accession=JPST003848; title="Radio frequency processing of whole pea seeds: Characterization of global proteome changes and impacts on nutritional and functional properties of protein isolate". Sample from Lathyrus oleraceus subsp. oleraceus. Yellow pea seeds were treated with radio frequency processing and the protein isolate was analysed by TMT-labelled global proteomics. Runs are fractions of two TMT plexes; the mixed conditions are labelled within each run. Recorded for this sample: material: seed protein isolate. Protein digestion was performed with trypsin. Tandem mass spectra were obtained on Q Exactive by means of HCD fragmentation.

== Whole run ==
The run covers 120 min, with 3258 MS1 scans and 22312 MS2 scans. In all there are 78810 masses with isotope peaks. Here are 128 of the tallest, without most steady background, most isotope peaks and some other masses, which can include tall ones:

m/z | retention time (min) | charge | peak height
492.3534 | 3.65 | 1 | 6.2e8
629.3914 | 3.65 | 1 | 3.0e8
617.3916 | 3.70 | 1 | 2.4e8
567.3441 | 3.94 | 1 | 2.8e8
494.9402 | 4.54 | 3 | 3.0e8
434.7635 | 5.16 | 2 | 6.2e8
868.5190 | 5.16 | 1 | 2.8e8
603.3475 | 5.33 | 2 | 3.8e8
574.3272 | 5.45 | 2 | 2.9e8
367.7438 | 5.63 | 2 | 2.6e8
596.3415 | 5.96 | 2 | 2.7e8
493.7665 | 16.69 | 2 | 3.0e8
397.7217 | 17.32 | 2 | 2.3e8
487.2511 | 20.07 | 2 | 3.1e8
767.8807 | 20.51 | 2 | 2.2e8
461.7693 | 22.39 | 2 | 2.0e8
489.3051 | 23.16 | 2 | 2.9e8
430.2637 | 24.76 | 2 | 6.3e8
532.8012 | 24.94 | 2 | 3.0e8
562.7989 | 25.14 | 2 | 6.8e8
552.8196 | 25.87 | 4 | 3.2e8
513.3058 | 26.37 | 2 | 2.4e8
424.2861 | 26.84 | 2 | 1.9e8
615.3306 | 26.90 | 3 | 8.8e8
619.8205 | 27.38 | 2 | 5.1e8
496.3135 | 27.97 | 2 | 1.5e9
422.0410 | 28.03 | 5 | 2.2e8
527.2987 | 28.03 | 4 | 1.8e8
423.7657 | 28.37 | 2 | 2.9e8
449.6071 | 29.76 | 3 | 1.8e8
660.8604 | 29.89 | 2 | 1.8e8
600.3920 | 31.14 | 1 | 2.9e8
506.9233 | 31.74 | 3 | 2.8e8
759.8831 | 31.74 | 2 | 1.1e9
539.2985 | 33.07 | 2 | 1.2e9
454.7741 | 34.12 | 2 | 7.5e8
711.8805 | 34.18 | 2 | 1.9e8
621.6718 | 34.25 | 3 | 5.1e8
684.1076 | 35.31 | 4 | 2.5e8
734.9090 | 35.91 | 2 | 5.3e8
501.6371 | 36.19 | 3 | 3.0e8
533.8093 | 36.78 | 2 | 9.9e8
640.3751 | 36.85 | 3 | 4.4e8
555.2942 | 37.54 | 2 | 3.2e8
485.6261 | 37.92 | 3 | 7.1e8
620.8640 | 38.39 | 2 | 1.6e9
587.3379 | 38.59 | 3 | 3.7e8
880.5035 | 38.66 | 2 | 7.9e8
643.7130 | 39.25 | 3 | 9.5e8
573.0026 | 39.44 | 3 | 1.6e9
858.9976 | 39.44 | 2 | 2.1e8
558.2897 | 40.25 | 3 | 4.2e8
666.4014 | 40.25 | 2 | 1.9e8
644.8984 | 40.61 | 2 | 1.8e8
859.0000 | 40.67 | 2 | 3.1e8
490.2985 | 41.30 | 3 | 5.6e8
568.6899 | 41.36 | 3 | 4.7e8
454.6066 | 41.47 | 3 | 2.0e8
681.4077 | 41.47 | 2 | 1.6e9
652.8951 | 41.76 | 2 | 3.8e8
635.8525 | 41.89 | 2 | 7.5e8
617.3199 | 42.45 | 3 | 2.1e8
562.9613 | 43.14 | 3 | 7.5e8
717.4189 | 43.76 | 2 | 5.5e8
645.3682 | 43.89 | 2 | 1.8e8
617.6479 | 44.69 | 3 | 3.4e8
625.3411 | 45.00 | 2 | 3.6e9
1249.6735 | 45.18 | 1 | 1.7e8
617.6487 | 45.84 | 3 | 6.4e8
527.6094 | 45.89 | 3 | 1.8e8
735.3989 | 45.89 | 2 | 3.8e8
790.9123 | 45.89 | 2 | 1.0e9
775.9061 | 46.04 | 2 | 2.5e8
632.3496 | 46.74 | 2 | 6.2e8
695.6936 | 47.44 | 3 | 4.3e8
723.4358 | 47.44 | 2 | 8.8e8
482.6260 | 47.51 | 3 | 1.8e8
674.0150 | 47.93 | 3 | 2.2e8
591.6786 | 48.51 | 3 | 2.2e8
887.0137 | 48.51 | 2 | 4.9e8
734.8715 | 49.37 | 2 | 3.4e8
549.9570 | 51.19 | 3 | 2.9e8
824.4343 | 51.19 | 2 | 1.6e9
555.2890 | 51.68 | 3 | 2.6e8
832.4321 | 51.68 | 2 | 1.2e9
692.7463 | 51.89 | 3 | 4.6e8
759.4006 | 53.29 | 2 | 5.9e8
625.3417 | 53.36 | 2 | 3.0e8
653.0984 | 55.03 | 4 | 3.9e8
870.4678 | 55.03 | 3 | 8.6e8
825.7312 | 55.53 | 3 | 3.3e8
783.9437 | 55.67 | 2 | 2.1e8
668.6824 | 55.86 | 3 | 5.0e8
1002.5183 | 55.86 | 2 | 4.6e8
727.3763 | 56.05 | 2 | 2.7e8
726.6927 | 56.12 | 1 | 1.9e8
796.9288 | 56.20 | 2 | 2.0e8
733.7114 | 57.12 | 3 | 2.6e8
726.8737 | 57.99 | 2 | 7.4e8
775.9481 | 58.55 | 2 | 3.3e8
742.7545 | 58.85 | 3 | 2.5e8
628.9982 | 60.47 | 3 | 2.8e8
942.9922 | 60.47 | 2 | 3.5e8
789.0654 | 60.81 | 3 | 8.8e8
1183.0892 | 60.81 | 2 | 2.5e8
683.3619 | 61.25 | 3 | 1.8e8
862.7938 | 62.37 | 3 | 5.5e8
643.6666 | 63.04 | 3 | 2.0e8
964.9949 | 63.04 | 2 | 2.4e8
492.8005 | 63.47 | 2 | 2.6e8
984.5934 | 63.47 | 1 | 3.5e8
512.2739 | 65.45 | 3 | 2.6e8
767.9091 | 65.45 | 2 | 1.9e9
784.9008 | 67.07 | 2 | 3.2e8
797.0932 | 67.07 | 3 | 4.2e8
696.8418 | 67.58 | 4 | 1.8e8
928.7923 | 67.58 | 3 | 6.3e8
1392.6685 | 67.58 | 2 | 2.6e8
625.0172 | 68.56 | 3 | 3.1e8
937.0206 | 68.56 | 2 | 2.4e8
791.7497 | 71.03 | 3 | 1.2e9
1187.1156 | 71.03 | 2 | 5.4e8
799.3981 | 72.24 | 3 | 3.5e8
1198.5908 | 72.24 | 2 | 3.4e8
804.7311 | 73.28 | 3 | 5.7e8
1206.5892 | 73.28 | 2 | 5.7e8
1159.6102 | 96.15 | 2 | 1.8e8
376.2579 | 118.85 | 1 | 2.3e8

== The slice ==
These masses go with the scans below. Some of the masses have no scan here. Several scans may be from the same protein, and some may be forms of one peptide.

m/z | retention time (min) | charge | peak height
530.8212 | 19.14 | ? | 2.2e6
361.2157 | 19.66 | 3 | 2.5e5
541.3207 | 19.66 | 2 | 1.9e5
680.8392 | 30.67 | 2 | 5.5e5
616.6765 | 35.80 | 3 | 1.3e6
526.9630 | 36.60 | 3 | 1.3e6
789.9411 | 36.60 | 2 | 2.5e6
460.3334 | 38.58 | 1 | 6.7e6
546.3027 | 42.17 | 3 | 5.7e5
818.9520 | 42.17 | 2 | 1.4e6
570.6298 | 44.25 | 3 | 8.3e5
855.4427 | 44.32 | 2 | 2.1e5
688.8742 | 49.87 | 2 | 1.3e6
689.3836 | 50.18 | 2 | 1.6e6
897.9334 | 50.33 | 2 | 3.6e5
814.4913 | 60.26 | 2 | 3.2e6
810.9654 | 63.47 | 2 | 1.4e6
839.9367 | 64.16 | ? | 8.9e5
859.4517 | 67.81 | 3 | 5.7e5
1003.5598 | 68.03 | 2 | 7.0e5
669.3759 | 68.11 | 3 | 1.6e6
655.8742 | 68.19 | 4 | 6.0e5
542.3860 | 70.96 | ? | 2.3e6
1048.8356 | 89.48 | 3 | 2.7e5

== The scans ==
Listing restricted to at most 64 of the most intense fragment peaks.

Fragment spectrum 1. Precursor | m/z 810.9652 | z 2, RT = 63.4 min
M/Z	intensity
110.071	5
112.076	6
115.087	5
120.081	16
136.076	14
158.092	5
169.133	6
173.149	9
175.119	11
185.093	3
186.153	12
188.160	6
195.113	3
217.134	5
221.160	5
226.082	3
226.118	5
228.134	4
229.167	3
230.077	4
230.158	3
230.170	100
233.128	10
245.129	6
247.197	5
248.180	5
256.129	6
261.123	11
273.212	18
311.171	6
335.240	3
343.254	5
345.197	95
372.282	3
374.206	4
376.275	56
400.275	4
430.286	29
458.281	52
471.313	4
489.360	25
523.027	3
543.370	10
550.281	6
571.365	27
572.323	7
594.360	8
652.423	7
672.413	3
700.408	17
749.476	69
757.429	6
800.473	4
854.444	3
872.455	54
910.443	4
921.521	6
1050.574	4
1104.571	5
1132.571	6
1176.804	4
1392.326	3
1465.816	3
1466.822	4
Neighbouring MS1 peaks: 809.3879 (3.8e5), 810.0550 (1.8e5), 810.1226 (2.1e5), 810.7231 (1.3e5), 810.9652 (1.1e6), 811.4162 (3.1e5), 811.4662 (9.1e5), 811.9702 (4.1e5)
Peptide matches:
- [TMT6plex]-DLLEGDPYLK[TMT6plex] - 0.70
- [TMT6plex]-DILEGDPYLK[TMT6plex] - 0.30
I/L variants: identical fragment masses.
From: phosphoenolpyruvate carboxylase (KIW84_044165, A0A9D5ASN8)
What each peak is, assuming the first:
y1: 376.275
y2: 489.360
y3: 652.423
y4: 749.476
y6: 921.521
y7: 1050.574
b1: 345.197
b2: 458.281
b3: 571.365
b4: 700.408
b5: 757.429
b6: 872.455
b8: 1132.571
b6-H2O: 854.444
a2: 430.286
a3: 543.370
a4: 672.413
a8: 1104.571
int. PY-CO: 233.128
int. PY: 261.123
int. PYL: 374.206
imm Y: 136.076
whole tag: 230.170

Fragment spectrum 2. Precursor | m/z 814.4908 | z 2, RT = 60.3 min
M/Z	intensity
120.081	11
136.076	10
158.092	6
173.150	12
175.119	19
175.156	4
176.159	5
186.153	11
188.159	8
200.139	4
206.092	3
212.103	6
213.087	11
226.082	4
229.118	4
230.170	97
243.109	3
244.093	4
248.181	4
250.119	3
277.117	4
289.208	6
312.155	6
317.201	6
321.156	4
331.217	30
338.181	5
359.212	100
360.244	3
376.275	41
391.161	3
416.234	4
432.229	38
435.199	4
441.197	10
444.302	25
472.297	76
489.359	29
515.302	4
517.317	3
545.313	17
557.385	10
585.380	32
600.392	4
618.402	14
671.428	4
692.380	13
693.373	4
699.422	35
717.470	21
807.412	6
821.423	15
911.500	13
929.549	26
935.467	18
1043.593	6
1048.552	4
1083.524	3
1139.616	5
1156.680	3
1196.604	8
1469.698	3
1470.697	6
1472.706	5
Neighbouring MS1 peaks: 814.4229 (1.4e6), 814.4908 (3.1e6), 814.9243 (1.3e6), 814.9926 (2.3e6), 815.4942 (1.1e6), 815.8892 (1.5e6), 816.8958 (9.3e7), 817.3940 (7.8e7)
Peptide matches:
- [TMT6plex]-ELINPDVEIK[TMT6plex] - 0.99
From: UDP-glucuronate decarboxylase (KIW84_057832, A0A9D4X711)
What each peak is:
y1: 376.275
y2: 489.359
y3: 618.402
y4: 717.470
y6: 929.549
y7: 1043.593
y8: 1156.680
b1: 359.212
b2: 472.297
b3: 585.380
b4: 699.422
b6: 911.500
b8: 1139.616
y3-H2O: 600.392
a1: 331.217
a2: 444.302
a3: 557.385
a4: 671.428
int. NP: 212.103
int. PD: 213.087
int. VE: 229.118
int. PDV: 312.155
int. PDVE: 441.197
whole tag: 230.170
Another precursor seems to contribute: [TMT6plex]-SDLFENLQNYR [z=2] - y1 175.119, y2 338.181, b2 432.229, b3 545.313, b4 692.380, y6 807.412, b5 821.423, b6 935.467, b7 1048.552, y8 1083.524, y9 1196.604

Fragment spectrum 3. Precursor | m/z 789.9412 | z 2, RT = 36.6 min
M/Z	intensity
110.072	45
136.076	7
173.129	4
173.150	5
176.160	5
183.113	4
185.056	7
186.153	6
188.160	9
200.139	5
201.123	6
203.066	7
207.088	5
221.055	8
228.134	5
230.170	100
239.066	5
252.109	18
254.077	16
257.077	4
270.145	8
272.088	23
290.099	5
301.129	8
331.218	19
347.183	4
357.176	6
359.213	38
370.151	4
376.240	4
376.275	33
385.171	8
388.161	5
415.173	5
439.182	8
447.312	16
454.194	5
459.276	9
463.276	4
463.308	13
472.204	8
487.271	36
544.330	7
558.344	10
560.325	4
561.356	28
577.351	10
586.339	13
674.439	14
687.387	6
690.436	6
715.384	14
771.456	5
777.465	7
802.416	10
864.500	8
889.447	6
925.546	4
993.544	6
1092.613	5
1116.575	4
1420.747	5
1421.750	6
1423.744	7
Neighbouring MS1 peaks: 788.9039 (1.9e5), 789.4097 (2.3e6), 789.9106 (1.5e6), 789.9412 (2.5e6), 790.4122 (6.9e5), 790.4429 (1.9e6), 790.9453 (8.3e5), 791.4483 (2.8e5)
Peptide matches:
- [TMT6plex]-EQVESSLNSK[TMT6plex] - 0.99
From: BolA-like protein 2 (KIW84_071322, A0A9D4ZVQ3)
What each peak is:
y1: 376.275
y2: 463.308
y3: 577.351
y4: 690.436
y5: 777.465
y6: 864.500
y7: 993.544
y8: 1092.613
b1: 359.213
b2: 487.271
b3: 586.339
b4: 715.384
b5: 802.416
b6: 889.447
b8: 1116.575
y3-NH3: 560.325
a1: 331.218
a2: 459.276
a3: 558.344
a4: 687.387
int. QVE: 357.176
whole tag: 230.170

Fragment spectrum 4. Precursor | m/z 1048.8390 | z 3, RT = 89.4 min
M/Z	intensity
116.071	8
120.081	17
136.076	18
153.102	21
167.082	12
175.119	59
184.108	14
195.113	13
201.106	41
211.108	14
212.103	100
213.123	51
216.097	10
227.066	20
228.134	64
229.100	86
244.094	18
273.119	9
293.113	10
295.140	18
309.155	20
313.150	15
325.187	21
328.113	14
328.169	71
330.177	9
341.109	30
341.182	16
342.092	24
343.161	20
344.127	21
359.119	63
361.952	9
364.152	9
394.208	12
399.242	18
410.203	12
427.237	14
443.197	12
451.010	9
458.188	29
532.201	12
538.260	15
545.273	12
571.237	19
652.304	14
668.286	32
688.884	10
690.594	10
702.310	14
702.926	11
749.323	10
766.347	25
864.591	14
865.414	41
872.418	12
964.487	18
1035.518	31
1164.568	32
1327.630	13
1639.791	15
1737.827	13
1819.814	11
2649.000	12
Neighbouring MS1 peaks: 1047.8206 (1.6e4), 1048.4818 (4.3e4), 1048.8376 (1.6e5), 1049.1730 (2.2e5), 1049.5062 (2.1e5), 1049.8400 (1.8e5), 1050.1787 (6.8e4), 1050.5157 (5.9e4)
Peptide matches:
- [Acetyl]-AVQDDPMVVPNLSPPNTYEAVVNGGTFDR - 0.99
From: Cytidyltransferase-like domain-containing protein (KIW84_024595, A0A9D4YHA1)
What each peak is:
y1: 175.119
y4: 538.260
y6: 652.304
y7: 766.347
y8: 865.414
y9: 964.487
y10: 1035.518
y11: 1164.568
y12: 1327.630
y15: 1639.791
b2: 213.123
b3: 341.182
b5: 571.237
b6: 668.286
y2-NH3: 273.119
y7-NH3: 749.323
b2-H2O: 195.113
int. GGT: 216.097
int. PNT-H2O: 295.140
int. PPN: 309.155
int. PNT: 313.150
int. PNL: 325.187
int. DDP: 328.113
int. PMV: 328.169
int. VQD: 343.161
int. DPM: 344.127
int. QDD: 359.119
int. YEA: 364.152
int. PPNT: 410.203
int. PMVV: 427.237
int. DPMV: 443.197
int. VQDD: 458.188
int. PPNTYE: 702.310
imm F: 120.081
imm Y: 136.076

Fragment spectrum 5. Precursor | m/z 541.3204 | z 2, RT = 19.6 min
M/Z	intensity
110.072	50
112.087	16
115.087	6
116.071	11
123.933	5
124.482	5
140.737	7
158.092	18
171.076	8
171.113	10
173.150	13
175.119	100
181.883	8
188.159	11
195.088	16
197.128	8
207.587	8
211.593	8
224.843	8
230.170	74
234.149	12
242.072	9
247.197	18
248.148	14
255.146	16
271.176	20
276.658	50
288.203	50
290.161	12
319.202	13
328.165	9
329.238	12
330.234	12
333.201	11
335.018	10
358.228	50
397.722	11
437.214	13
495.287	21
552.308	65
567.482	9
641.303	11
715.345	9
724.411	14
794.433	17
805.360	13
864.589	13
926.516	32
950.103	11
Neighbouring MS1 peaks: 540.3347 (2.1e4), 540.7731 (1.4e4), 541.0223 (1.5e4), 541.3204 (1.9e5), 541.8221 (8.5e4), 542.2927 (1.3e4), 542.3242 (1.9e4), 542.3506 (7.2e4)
Peptide matches:
- [TMT6plex]-QHGIEIR - 0.98
From: UDP-glucuronate decarboxylase (KIW84_057832, A0A9D4X711)
What each peak is:
y1: 175.119
y2: 288.203
y6: 724.411
b1: 358.228
b2: 495.287
b3: 552.308
b4++: 333.201
b5: 794.433
b5++: 397.722
y1-NH3: 158.092
y2-NH3: 271.176
a1: 330.234
int. GI: 171.113
int. HG: 195.088
int. HGIE: 437.214
imm H: 110.072
imm R-NH3: 112.087
whole tag: 230.170

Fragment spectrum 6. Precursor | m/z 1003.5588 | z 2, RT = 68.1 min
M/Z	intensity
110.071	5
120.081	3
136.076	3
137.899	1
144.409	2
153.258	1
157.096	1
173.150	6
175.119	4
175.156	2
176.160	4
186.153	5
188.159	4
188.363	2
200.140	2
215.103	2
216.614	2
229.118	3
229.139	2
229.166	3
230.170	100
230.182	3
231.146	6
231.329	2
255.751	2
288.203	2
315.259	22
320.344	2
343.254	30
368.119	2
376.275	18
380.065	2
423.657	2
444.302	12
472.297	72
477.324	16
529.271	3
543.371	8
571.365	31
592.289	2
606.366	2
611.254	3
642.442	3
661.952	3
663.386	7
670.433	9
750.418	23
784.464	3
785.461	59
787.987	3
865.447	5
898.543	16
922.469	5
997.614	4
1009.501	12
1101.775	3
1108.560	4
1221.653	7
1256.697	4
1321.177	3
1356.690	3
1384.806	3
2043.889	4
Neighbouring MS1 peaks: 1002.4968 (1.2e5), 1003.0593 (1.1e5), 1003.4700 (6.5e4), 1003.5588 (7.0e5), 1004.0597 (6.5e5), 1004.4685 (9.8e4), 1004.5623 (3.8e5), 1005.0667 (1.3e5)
Peptide matches:
- [TMT6plex]-IEVVDLVSGDSGETK[TMT6plex] - 0.99
From: Cytidyltransferase-like domain-containing protein (KIW84_024595, A0A9D4YHA1)
What each peak is:
y1: 376.275
y2: 477.324
y3: 606.366
y4: 663.386
y5: 750.418
y6: 865.447
y7: 922.469
y8: 1009.501
y9: 1108.560
y10: 1221.653
b1: 343.254
b2: 472.297
b3: 571.365
b4: 670.433
b5: 785.461
b6: 898.543
b7: 997.614
b10: 1256.697
a1: 315.259
a2: 444.302
a3: 543.371
a4: 642.442
int. VD: 215.103
int. EV: 229.118
whole tag: 230.170

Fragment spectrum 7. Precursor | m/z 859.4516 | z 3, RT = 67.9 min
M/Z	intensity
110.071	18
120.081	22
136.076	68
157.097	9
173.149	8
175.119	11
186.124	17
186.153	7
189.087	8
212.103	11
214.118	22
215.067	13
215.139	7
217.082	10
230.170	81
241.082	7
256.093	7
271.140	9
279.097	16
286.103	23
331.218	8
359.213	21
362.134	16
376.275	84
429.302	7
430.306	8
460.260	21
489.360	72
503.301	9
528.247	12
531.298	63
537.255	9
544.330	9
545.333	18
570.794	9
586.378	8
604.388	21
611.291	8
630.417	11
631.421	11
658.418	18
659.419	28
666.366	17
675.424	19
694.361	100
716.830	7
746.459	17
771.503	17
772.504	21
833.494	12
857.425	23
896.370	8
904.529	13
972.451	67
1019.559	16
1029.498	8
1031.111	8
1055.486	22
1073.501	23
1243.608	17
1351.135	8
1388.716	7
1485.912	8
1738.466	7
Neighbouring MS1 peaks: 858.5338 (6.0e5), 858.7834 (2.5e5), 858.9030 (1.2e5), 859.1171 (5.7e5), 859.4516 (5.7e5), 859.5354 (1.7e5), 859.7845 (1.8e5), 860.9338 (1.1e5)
Peptide matches:
- [TMT6plex]-ETAYYDTLGVNVDASAADIK[TMT6plex] with an M+2 precursor - 0.98
From: J domain-containing protein (KIW84_044909, A0A9D5ATJ2)
What each peak is:
y1: 376.275
y2: 489.360
y3: 604.388
y4: 675.424
y5: 746.459
y6: 833.494
y7: 904.529
y8: 1019.559
y11++: 666.366
b1: 359.213
b2: 460.260
b3: 531.298
b4: 694.361
b5: 857.425
b6: 972.451
b7: 1073.501
b9: 1243.608
y3-H2O: 586.378
b7-H2O: 1055.486
a1: 331.218
a3: 503.301
int. GV: 157.097
int. VN-CO: 186.124
int. DT-CO: 189.087
int. VN: 214.118
int. TL: 215.139
int. DT: 217.082
int. GVN: 271.140
int. YD: 279.097
imm Y: 136.076
whole tag: 230.170

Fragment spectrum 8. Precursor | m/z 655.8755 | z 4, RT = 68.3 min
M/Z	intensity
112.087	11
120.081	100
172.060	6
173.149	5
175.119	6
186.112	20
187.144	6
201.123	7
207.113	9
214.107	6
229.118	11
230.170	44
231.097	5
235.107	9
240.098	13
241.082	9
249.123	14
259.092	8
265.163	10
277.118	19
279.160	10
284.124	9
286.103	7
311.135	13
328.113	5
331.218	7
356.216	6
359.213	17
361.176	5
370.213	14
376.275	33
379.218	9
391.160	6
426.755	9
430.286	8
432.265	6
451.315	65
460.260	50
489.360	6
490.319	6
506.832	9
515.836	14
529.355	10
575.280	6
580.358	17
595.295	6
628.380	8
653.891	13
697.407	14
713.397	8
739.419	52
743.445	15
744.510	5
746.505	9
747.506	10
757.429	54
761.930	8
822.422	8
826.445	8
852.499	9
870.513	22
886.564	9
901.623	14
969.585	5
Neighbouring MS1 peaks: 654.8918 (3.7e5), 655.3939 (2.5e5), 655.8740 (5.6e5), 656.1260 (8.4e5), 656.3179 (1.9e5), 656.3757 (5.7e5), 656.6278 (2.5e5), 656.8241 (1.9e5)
Peptide matches:
- [TMT6plex]-ETPVTLVEESFEEPAK[TMT6plex]K[TMT6plex] - 0.99
From: G3BP-like protein (KIW84_031958, A0A9D5AY48)
What each peak is:
y1: 376.275
y4: 901.623
y4++: 451.315
y5++: 515.836
y6++: 580.358
y7++: 653.891
y8++: 697.407
y9++: 761.930
y10++: 826.445
b1: 359.213
b2: 460.260
b5: 757.429
b6: 870.513
b7: 969.585
y5-H2O++: 506.832
b5-H2O: 739.419
b6-H2O: 852.499
a1: 331.218
a2: 432.265
int. VT: 201.123
int. SF-CO: 207.113
int. VE: 229.118
int. EE-CO: 231.097
int. SF: 235.107
int. EE-H2O: 241.082
int. FE-CO: 249.123
int. EE: 259.092
int. FE: 277.118
imm F: 120.081
whole tag: 230.170

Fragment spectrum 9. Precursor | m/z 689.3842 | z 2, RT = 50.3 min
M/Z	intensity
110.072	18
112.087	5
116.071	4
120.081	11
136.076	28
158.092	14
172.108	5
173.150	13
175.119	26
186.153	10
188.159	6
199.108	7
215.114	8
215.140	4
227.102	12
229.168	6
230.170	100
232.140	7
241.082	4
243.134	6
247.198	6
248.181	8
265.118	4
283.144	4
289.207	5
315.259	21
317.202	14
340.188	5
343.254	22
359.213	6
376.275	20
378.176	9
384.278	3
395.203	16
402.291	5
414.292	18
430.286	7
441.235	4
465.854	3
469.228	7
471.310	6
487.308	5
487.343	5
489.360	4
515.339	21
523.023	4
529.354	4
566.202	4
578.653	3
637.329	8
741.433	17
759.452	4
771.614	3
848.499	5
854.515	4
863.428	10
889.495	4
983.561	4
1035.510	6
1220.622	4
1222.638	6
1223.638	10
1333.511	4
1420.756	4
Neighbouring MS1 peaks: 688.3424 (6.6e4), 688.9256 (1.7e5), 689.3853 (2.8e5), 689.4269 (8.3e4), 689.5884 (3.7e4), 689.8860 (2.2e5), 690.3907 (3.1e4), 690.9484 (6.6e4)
Peptide matches:
- [TMT6plex]-LATPELEYGR - 0.99
From: phosphoenolpyruvate carboxylase (KIW84_044165, A0A9D5ASN8)
What each peak is:
y1: 175.119
y2: 232.140
y3: 395.203
y5: 637.329
y7: 863.428
y9: 1035.510
b1: 343.254
b2: 414.292
b3: 515.339
b5: 741.433
b6: 854.515
b7: 983.561
y1-NH3: 158.092
y2-NH3: 215.114
y3-NH3: 378.176
a1: 315.259
a3: 487.343
int. PEL: 340.188
int. TPEL: 441.235
int. PELE: 469.228
imm R-NH3: 112.087
imm Y: 136.076
whole tag: 230.170

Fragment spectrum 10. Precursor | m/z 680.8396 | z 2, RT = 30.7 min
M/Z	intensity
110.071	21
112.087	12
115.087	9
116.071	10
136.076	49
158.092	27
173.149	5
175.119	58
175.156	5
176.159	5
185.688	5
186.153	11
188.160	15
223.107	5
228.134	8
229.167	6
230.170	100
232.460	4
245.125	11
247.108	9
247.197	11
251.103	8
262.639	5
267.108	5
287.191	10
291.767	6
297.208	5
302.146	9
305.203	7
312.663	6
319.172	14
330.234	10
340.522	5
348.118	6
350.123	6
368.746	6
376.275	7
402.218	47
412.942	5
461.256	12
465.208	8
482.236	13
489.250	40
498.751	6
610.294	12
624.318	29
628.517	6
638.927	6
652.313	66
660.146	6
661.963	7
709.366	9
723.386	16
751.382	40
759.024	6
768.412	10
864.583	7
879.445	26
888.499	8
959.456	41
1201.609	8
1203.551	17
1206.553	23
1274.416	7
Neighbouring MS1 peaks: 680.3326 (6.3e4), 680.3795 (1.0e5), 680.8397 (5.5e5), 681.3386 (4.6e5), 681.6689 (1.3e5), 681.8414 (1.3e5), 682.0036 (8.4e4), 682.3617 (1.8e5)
Peptide matches:
- [TMT6plex]-GDSYVQYGSR - 0.99
From: G3BP-like protein (KIW84_031958, A0A9D5AY48)
What each peak is:
y1: 175.119
y3: 319.172
y4: 482.236
y5: 610.294
y6: 709.366
y8: 959.456
b1: 287.191
b2: 402.218
b3: 489.250
b4: 652.313
b5: 751.382
b6: 879.445
y1-NH3: 158.092
y2-NH3: 245.125
y3-NH3: 302.146
y4-NH3: 465.208
a3: 461.256
a4: 624.318
a5: 723.386
int. SY-CO: 223.107
int. VQ: 228.134
int. SY: 251.103
imm R-NH3: 112.087
imm Y: 136.076
whole tag: 230.170

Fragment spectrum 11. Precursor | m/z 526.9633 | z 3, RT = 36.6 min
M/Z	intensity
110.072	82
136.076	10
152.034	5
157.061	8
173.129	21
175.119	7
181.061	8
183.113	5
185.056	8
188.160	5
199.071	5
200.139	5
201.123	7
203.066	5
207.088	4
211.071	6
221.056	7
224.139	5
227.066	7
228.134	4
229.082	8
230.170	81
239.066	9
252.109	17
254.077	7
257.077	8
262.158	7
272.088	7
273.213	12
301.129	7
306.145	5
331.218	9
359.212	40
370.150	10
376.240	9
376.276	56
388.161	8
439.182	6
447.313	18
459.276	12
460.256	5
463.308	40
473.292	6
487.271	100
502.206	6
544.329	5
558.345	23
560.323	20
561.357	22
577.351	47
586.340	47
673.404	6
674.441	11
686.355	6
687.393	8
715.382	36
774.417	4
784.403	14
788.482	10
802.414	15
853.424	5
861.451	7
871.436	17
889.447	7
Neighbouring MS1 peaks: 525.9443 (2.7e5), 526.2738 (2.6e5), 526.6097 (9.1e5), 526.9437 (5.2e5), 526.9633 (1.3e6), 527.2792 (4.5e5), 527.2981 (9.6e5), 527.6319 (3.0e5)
The same neutral mass as scan 3, at another charge and at about the same time. Shared peaks include scan 3's b2, b3, b4, b5, b6, y1, y2 and y3.
Peptide matches:
- [TMT6plex]-EQVESSLNSK[TMT6plex] - 0.99
From: BolA-like protein 2 (KIW84_071322, A0A9D4ZVQ3)
What each peak is:
y1: 376.276
y2: 463.308
y3: 577.351
b1: 359.212
b2: 487.271
b3: 586.340
b4: 715.382
b5: 802.414
b6: 889.447
y3-NH3: 560.323
y4-NH3: 673.404
b5-H2O: 784.403
b6-H2O: 871.436
a1: 331.218
a2: 459.276
a3: 558.345
a5: 774.417
a6: 861.451
int. SL-CO: 173.129
int. SL-H2O: 183.113
int. QV-CO: 200.139
int. SL: 201.123
int. QV: 228.134
whole tag: 230.170

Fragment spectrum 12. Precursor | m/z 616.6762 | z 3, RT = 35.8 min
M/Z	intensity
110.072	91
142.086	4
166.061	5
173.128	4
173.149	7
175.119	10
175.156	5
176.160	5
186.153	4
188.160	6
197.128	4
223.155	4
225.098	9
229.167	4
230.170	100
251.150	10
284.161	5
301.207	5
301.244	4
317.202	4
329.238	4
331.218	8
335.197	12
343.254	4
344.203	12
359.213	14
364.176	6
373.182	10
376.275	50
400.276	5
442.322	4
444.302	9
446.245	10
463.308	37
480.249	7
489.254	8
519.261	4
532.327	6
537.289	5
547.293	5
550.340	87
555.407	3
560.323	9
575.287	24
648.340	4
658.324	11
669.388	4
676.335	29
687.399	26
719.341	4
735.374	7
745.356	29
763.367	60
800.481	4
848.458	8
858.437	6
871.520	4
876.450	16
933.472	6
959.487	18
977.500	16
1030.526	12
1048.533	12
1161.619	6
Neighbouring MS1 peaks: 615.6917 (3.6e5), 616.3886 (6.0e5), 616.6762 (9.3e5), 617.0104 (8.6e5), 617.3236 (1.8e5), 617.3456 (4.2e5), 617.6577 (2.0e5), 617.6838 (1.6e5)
Peptide matches:
- [TMT6plex]-ESETSITALHSSK[TMT6plex] - 0.99
From: Prefoldin subunit 1 (KIW84_044848, A0A9D4XLA0)
What each peak is:
y1: 376.275
y2: 463.308
y3: 550.340
y4: 687.399
y4++: 344.203
y5: 800.481
y6: 871.520
b1: 359.213
b2: 446.245
b3: 575.287
b4: 676.335
b5: 763.367
b6: 876.450
b7: 977.500
b8: 1048.533
b9: 1161.619
y2-H2O++: 223.155
y3-H2O: 532.327
y4-H2O: 669.388
y4-H2O++: 335.197
b4-H2O: 658.324
b5-H2O: 745.356
b6-H2O: 858.437
b7-H2O: 959.487
b8-H2O: 1030.526
a1: 331.218
a3: 547.293
a4: 648.340
a5: 735.374
a6: 848.458
int. HS: 225.098
int. LH: 251.150
imm H: 110.072
whole tag: 230.170

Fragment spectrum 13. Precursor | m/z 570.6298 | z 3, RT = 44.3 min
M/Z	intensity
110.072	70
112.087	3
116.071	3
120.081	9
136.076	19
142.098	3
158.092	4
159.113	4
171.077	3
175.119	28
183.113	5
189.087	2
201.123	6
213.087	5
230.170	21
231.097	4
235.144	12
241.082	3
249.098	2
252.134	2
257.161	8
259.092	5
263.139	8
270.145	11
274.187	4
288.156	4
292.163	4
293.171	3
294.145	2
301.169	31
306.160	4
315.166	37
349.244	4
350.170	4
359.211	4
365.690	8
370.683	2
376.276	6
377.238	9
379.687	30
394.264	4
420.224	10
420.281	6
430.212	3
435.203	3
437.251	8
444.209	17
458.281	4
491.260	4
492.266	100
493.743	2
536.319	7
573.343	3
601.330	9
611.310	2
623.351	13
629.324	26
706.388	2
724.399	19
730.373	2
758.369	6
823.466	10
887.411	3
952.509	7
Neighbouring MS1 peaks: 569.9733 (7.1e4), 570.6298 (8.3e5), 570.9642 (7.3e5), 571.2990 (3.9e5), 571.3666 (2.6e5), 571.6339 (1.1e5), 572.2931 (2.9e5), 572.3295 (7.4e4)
Peptide matches:
- [TMT6plex]-FDHEEVTSVYVR - 0.99
From: G3BP-like protein (KIW84_031958, A0A9D5AY48)
What each peak is:
y1: 175.119
y2: 274.187
y3: 437.251
y4: 536.319
y5: 623.351
y6: 724.399
y7: 823.466
y8: 952.509
b1: 377.238
b2: 492.266
b3: 629.324
b3++: 315.166
b4: 758.369
b4++: 379.687
b5: 887.411
b5++: 444.209
b6++: 493.743
y1-NH3: 158.092
y2-NH3: 257.161
y3-NH3: 420.224
y6-H2O: 706.388
b3-H2O: 611.310
b3-H2O++: 306.160
b4-H2O++: 370.683
b5-H2O++: 435.203
a1: 349.244
a3: 601.330
a4: 730.373
int. TS-H2O: 171.077
int. VT-H2O: 183.113
int. TS: 189.087
int. VT: 201.123
int. EE-CO: 231.097
int. VY-CO: 235.144
int. EE-H2O: 241.082
int. EE: 259.092
int. VY: 263.139
int. VTS-H2O: 270.145
int. VTS: 288.156
int. SVY: 350.170
imm H: 110.072
imm R-NH3: 112.087
imm F: 120.081
imm Y: 136.076
whole tag: 230.170

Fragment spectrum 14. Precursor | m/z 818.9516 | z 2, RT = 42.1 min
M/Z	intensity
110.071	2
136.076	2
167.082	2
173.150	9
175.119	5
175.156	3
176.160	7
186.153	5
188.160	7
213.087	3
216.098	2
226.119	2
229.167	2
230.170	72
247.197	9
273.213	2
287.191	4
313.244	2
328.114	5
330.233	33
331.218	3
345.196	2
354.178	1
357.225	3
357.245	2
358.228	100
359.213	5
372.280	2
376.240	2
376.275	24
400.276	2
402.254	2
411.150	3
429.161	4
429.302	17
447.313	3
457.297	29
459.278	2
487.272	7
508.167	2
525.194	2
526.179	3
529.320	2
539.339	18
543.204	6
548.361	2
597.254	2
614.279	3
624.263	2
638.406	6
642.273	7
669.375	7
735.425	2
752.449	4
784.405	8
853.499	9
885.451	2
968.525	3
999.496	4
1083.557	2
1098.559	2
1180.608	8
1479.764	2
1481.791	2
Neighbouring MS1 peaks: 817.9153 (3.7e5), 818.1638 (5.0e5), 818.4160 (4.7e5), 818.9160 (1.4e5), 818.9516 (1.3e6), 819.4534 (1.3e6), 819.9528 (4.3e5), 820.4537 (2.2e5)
Peptide matches:
- [TMT6plex]-QVPDDTNVYK[TMT6plex] - 0.99
From: Prefoldin subunit 1 (KIW84_044848, A0A9D4XLA0)
What each peak is:
y1: 376.275
y2: 539.339
y3: 638.406
y4: 752.449
y5: 853.499
y6: 968.525
y7: 1083.557
y8: 1180.608
b1: 358.228
b2: 457.297
b4: 669.375
b5: 784.405
b6: 885.451
b7: 999.496
b8: 1098.559
y4-NH3: 735.425
a1: 330.233
a2: 429.302
int. PD: 213.087
int. TN: 216.098
int. PDD: 328.114
int. PDDT: 429.161
int. PDDTN: 543.204
int. PDDTNV: 642.273
imm Y: 136.076
whole tag: 230.170

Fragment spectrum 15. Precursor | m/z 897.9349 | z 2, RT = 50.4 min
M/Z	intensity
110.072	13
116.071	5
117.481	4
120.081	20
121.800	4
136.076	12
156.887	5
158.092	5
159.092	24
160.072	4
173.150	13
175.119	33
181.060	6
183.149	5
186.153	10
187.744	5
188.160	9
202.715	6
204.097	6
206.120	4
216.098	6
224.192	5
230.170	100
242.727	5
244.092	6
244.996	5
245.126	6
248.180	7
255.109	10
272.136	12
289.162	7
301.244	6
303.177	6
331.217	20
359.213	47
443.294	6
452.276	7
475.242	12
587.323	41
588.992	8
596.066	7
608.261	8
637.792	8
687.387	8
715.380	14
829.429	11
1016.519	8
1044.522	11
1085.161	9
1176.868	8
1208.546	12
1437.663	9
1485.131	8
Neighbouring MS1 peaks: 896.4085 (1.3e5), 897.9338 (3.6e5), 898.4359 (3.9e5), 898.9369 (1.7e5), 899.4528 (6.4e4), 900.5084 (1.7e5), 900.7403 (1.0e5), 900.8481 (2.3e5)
Peptide matches:
- [TMT6plex]-ELDQNTNFEWNR - 0.99
From: Ubiquitin carboxyl-terminal hydrolase (KIW84_056941, A0A9D5AN76)
What each peak is:
y1: 175.119
y2: 289.162
y3: 475.242
y9: 1208.546
b1: 359.213
b3: 587.323
b4: 715.380
b5: 829.429
b7: 1044.522
y1-NH3: 158.092
y2-NH3: 272.136
a1: 331.217
a4: 687.387
a7: 1016.519
int. NT: 216.098
int. DQ: 244.092
imm F: 120.081
imm W: 159.092
whole tag: 230.170

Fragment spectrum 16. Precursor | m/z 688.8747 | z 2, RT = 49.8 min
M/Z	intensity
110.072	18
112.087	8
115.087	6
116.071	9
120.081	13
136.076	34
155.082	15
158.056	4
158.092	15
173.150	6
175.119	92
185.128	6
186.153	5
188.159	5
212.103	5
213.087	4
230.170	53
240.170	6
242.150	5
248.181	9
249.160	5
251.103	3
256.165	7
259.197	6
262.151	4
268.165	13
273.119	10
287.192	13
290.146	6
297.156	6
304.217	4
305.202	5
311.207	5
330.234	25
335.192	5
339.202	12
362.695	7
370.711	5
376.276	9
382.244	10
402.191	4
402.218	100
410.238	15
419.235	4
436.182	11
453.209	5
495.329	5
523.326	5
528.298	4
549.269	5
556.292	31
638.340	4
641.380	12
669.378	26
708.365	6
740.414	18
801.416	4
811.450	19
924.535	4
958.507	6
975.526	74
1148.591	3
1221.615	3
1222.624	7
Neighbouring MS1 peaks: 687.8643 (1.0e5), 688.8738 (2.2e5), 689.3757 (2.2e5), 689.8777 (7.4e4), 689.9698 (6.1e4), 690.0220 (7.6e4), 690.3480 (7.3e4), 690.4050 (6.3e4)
Peptide matches:
- [TMT6plex]-GDPGIAALYDR - 0.99
From: phosphoenolpyruvate carboxylase (KIW84_044165, A0A9D5ASN8)
What each peak is:
y1: 175.119
y2: 290.146
y3: 453.209
y6: 708.365
y9: 975.526
b1: 287.192
b2: 402.218
b4: 556.292
b5: 669.378
b6: 740.414
b7: 811.450
b8: 924.535
y1-NH3: 158.092
y2-NH3: 273.119
y3-NH3: 436.182
y4-NH3: 549.269
y9-NH3: 958.507
a1: 259.197
a4: 528.298
a5: 641.380
int. PG: 155.082
int. IA: 185.128
int. DP: 213.087
int. GIA: 242.150
int. IAA: 256.165
int. PGI: 268.165
int. PGIA: 339.202
int. PGIAA: 410.238
int. PGIAAL: 523.326
imm R-NH3: 112.087
imm Y: 136.076
whole tag: 230.170

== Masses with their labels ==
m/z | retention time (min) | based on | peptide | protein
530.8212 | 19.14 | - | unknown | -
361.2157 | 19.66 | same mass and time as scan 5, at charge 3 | [TMT6plex]-QHGIEIR | UDP-glucuronate decarboxylase (A0A9D4X711)
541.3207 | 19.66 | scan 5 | [TMT6plex]-QHGIEIR | UDP-glucuronate decarboxylase (A0A9D4X711)
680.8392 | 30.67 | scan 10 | [TMT6plex]-GDSYVQYGSR | G3BP-like protein (A0A9D5AY48)
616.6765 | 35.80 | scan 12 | [TMT6plex]-ESETSITALHSSK[TMT6plex] | Prefoldin subunit 1 (A0A9D4XLA0)
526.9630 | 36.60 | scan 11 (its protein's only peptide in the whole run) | [TMT6plex]-EQVESSLNSK[TMT6plex] | BolA-like protein 2 (A0A9D4ZVQ3) (rests on one peptide)
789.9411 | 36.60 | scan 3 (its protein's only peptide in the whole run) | [TMT6plex]-EQVESSLNSK[TMT6plex] | BolA-like protein 2 (A0A9D4ZVQ3) (rests on one peptide)
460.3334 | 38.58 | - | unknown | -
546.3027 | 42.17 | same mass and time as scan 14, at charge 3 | [TMT6plex]-QVPDDTNVYK[TMT6plex] | Prefoldin subunit 1 (A0A9D4XLA0)
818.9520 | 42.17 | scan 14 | [TMT6plex]-QVPDDTNVYK[TMT6plex] | Prefoldin subunit 1 (A0A9D4XLA0)
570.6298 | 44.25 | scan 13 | [TMT6plex]-FDHEEVTSVYVR | G3BP-like protein (A0A9D5AY48)
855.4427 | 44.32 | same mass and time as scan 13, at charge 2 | [TMT6plex]-FDHEEVTSVYVR | G3BP-like protein (A0A9D5AY48)
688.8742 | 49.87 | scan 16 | [TMT6plex]-GDPGIAALYDR | phosphoenolpyruvate carboxylase (A0A9D5ASN8)
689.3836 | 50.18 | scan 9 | [TMT6plex]-LATPELEYGR | phosphoenolpyruvate carboxylase (A0A9D5ASN8)
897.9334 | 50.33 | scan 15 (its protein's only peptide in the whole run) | [TMT6plex]-ELDQNTNFEWNR | Ubiquitin carboxyl-terminal hydrolase (A0A9D5AN76) (rests on one peptide)
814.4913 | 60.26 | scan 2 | [TMT6plex]-ELINPDVEIK[TMT6plex] | UDP-glucuronate decarboxylase (A0A9D4X711)
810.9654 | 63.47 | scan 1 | [TMT6plex]-DLLEGDPYLK[TMT6plex] (I or L uncertain) | phosphoenolpyruvate carboxylase (A0A9D5ASN8)
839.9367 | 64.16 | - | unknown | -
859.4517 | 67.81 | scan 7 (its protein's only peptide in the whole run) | [TMT6plex]-ETAYYDTLGVNVDASAADIK[TMT6plex] with an M+2 precursor | J domain-containing protein (A0A9D5ATJ2) (rests on one peptide)
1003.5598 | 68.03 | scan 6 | [TMT6plex]-IEVVDLVSGDSGETK[TMT6plex] | Cytidyltransferase-like domain-containing protein (A0A9D4YHA1)
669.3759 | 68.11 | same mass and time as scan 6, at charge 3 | [TMT6plex]-IEVVDLVSGDSGETK[TMT6plex] | Cytidyltransferase-like domain-containing protein (A0A9D4YHA1)
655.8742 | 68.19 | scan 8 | [TMT6plex]-ETPVTLVEESFEEPAK[TMT6plex]K[TMT6plex] | G3BP-like protein (A0A9D5AY48)
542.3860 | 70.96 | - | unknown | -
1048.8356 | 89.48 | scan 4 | [Acetyl]-AVQDDPMVVPNLSPPNTYEAVVNGGTFDR | Cytidyltransferase-like domain-containing protein (A0A9D4YHA1)

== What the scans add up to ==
- Scans 1, 9 and 16: 3 peptides of phosphoenolpyruvate carboxylase (KIW84_044165, A0A9D5ASN8). These scans cover residues 783-792, 875-885 and 918-927 of its 1010 residues.
- Scans 2 and 5: 2 peptides of UDP-glucuronate decarboxylase (KIW84_057832, A0A9D4X711). These scans cover residues 193-199 and 285-294 of its 346 residues.
- Scans 4 and 6: 2 peptides of Cytidyltransferase-like domain-containing protein (KIW84_024595, A0A9D4YHA1). These scans cover residues 2-30 and 140-154 of its 178 residues.
- Scans 8, 10 and 13: 3 peptides of G3BP-like protein (KIW84_031958, A0A9D5AY48). These scans cover residues 229-245, 321-332 and 453-462 of its 462 residues.
- Scans 12 and 14: 2 peptides of Prefoldin subunit 1 (KIW84_044848, A0A9D4XLA0). These scans cover residues 50-59 and 83-95 of its 128 residues.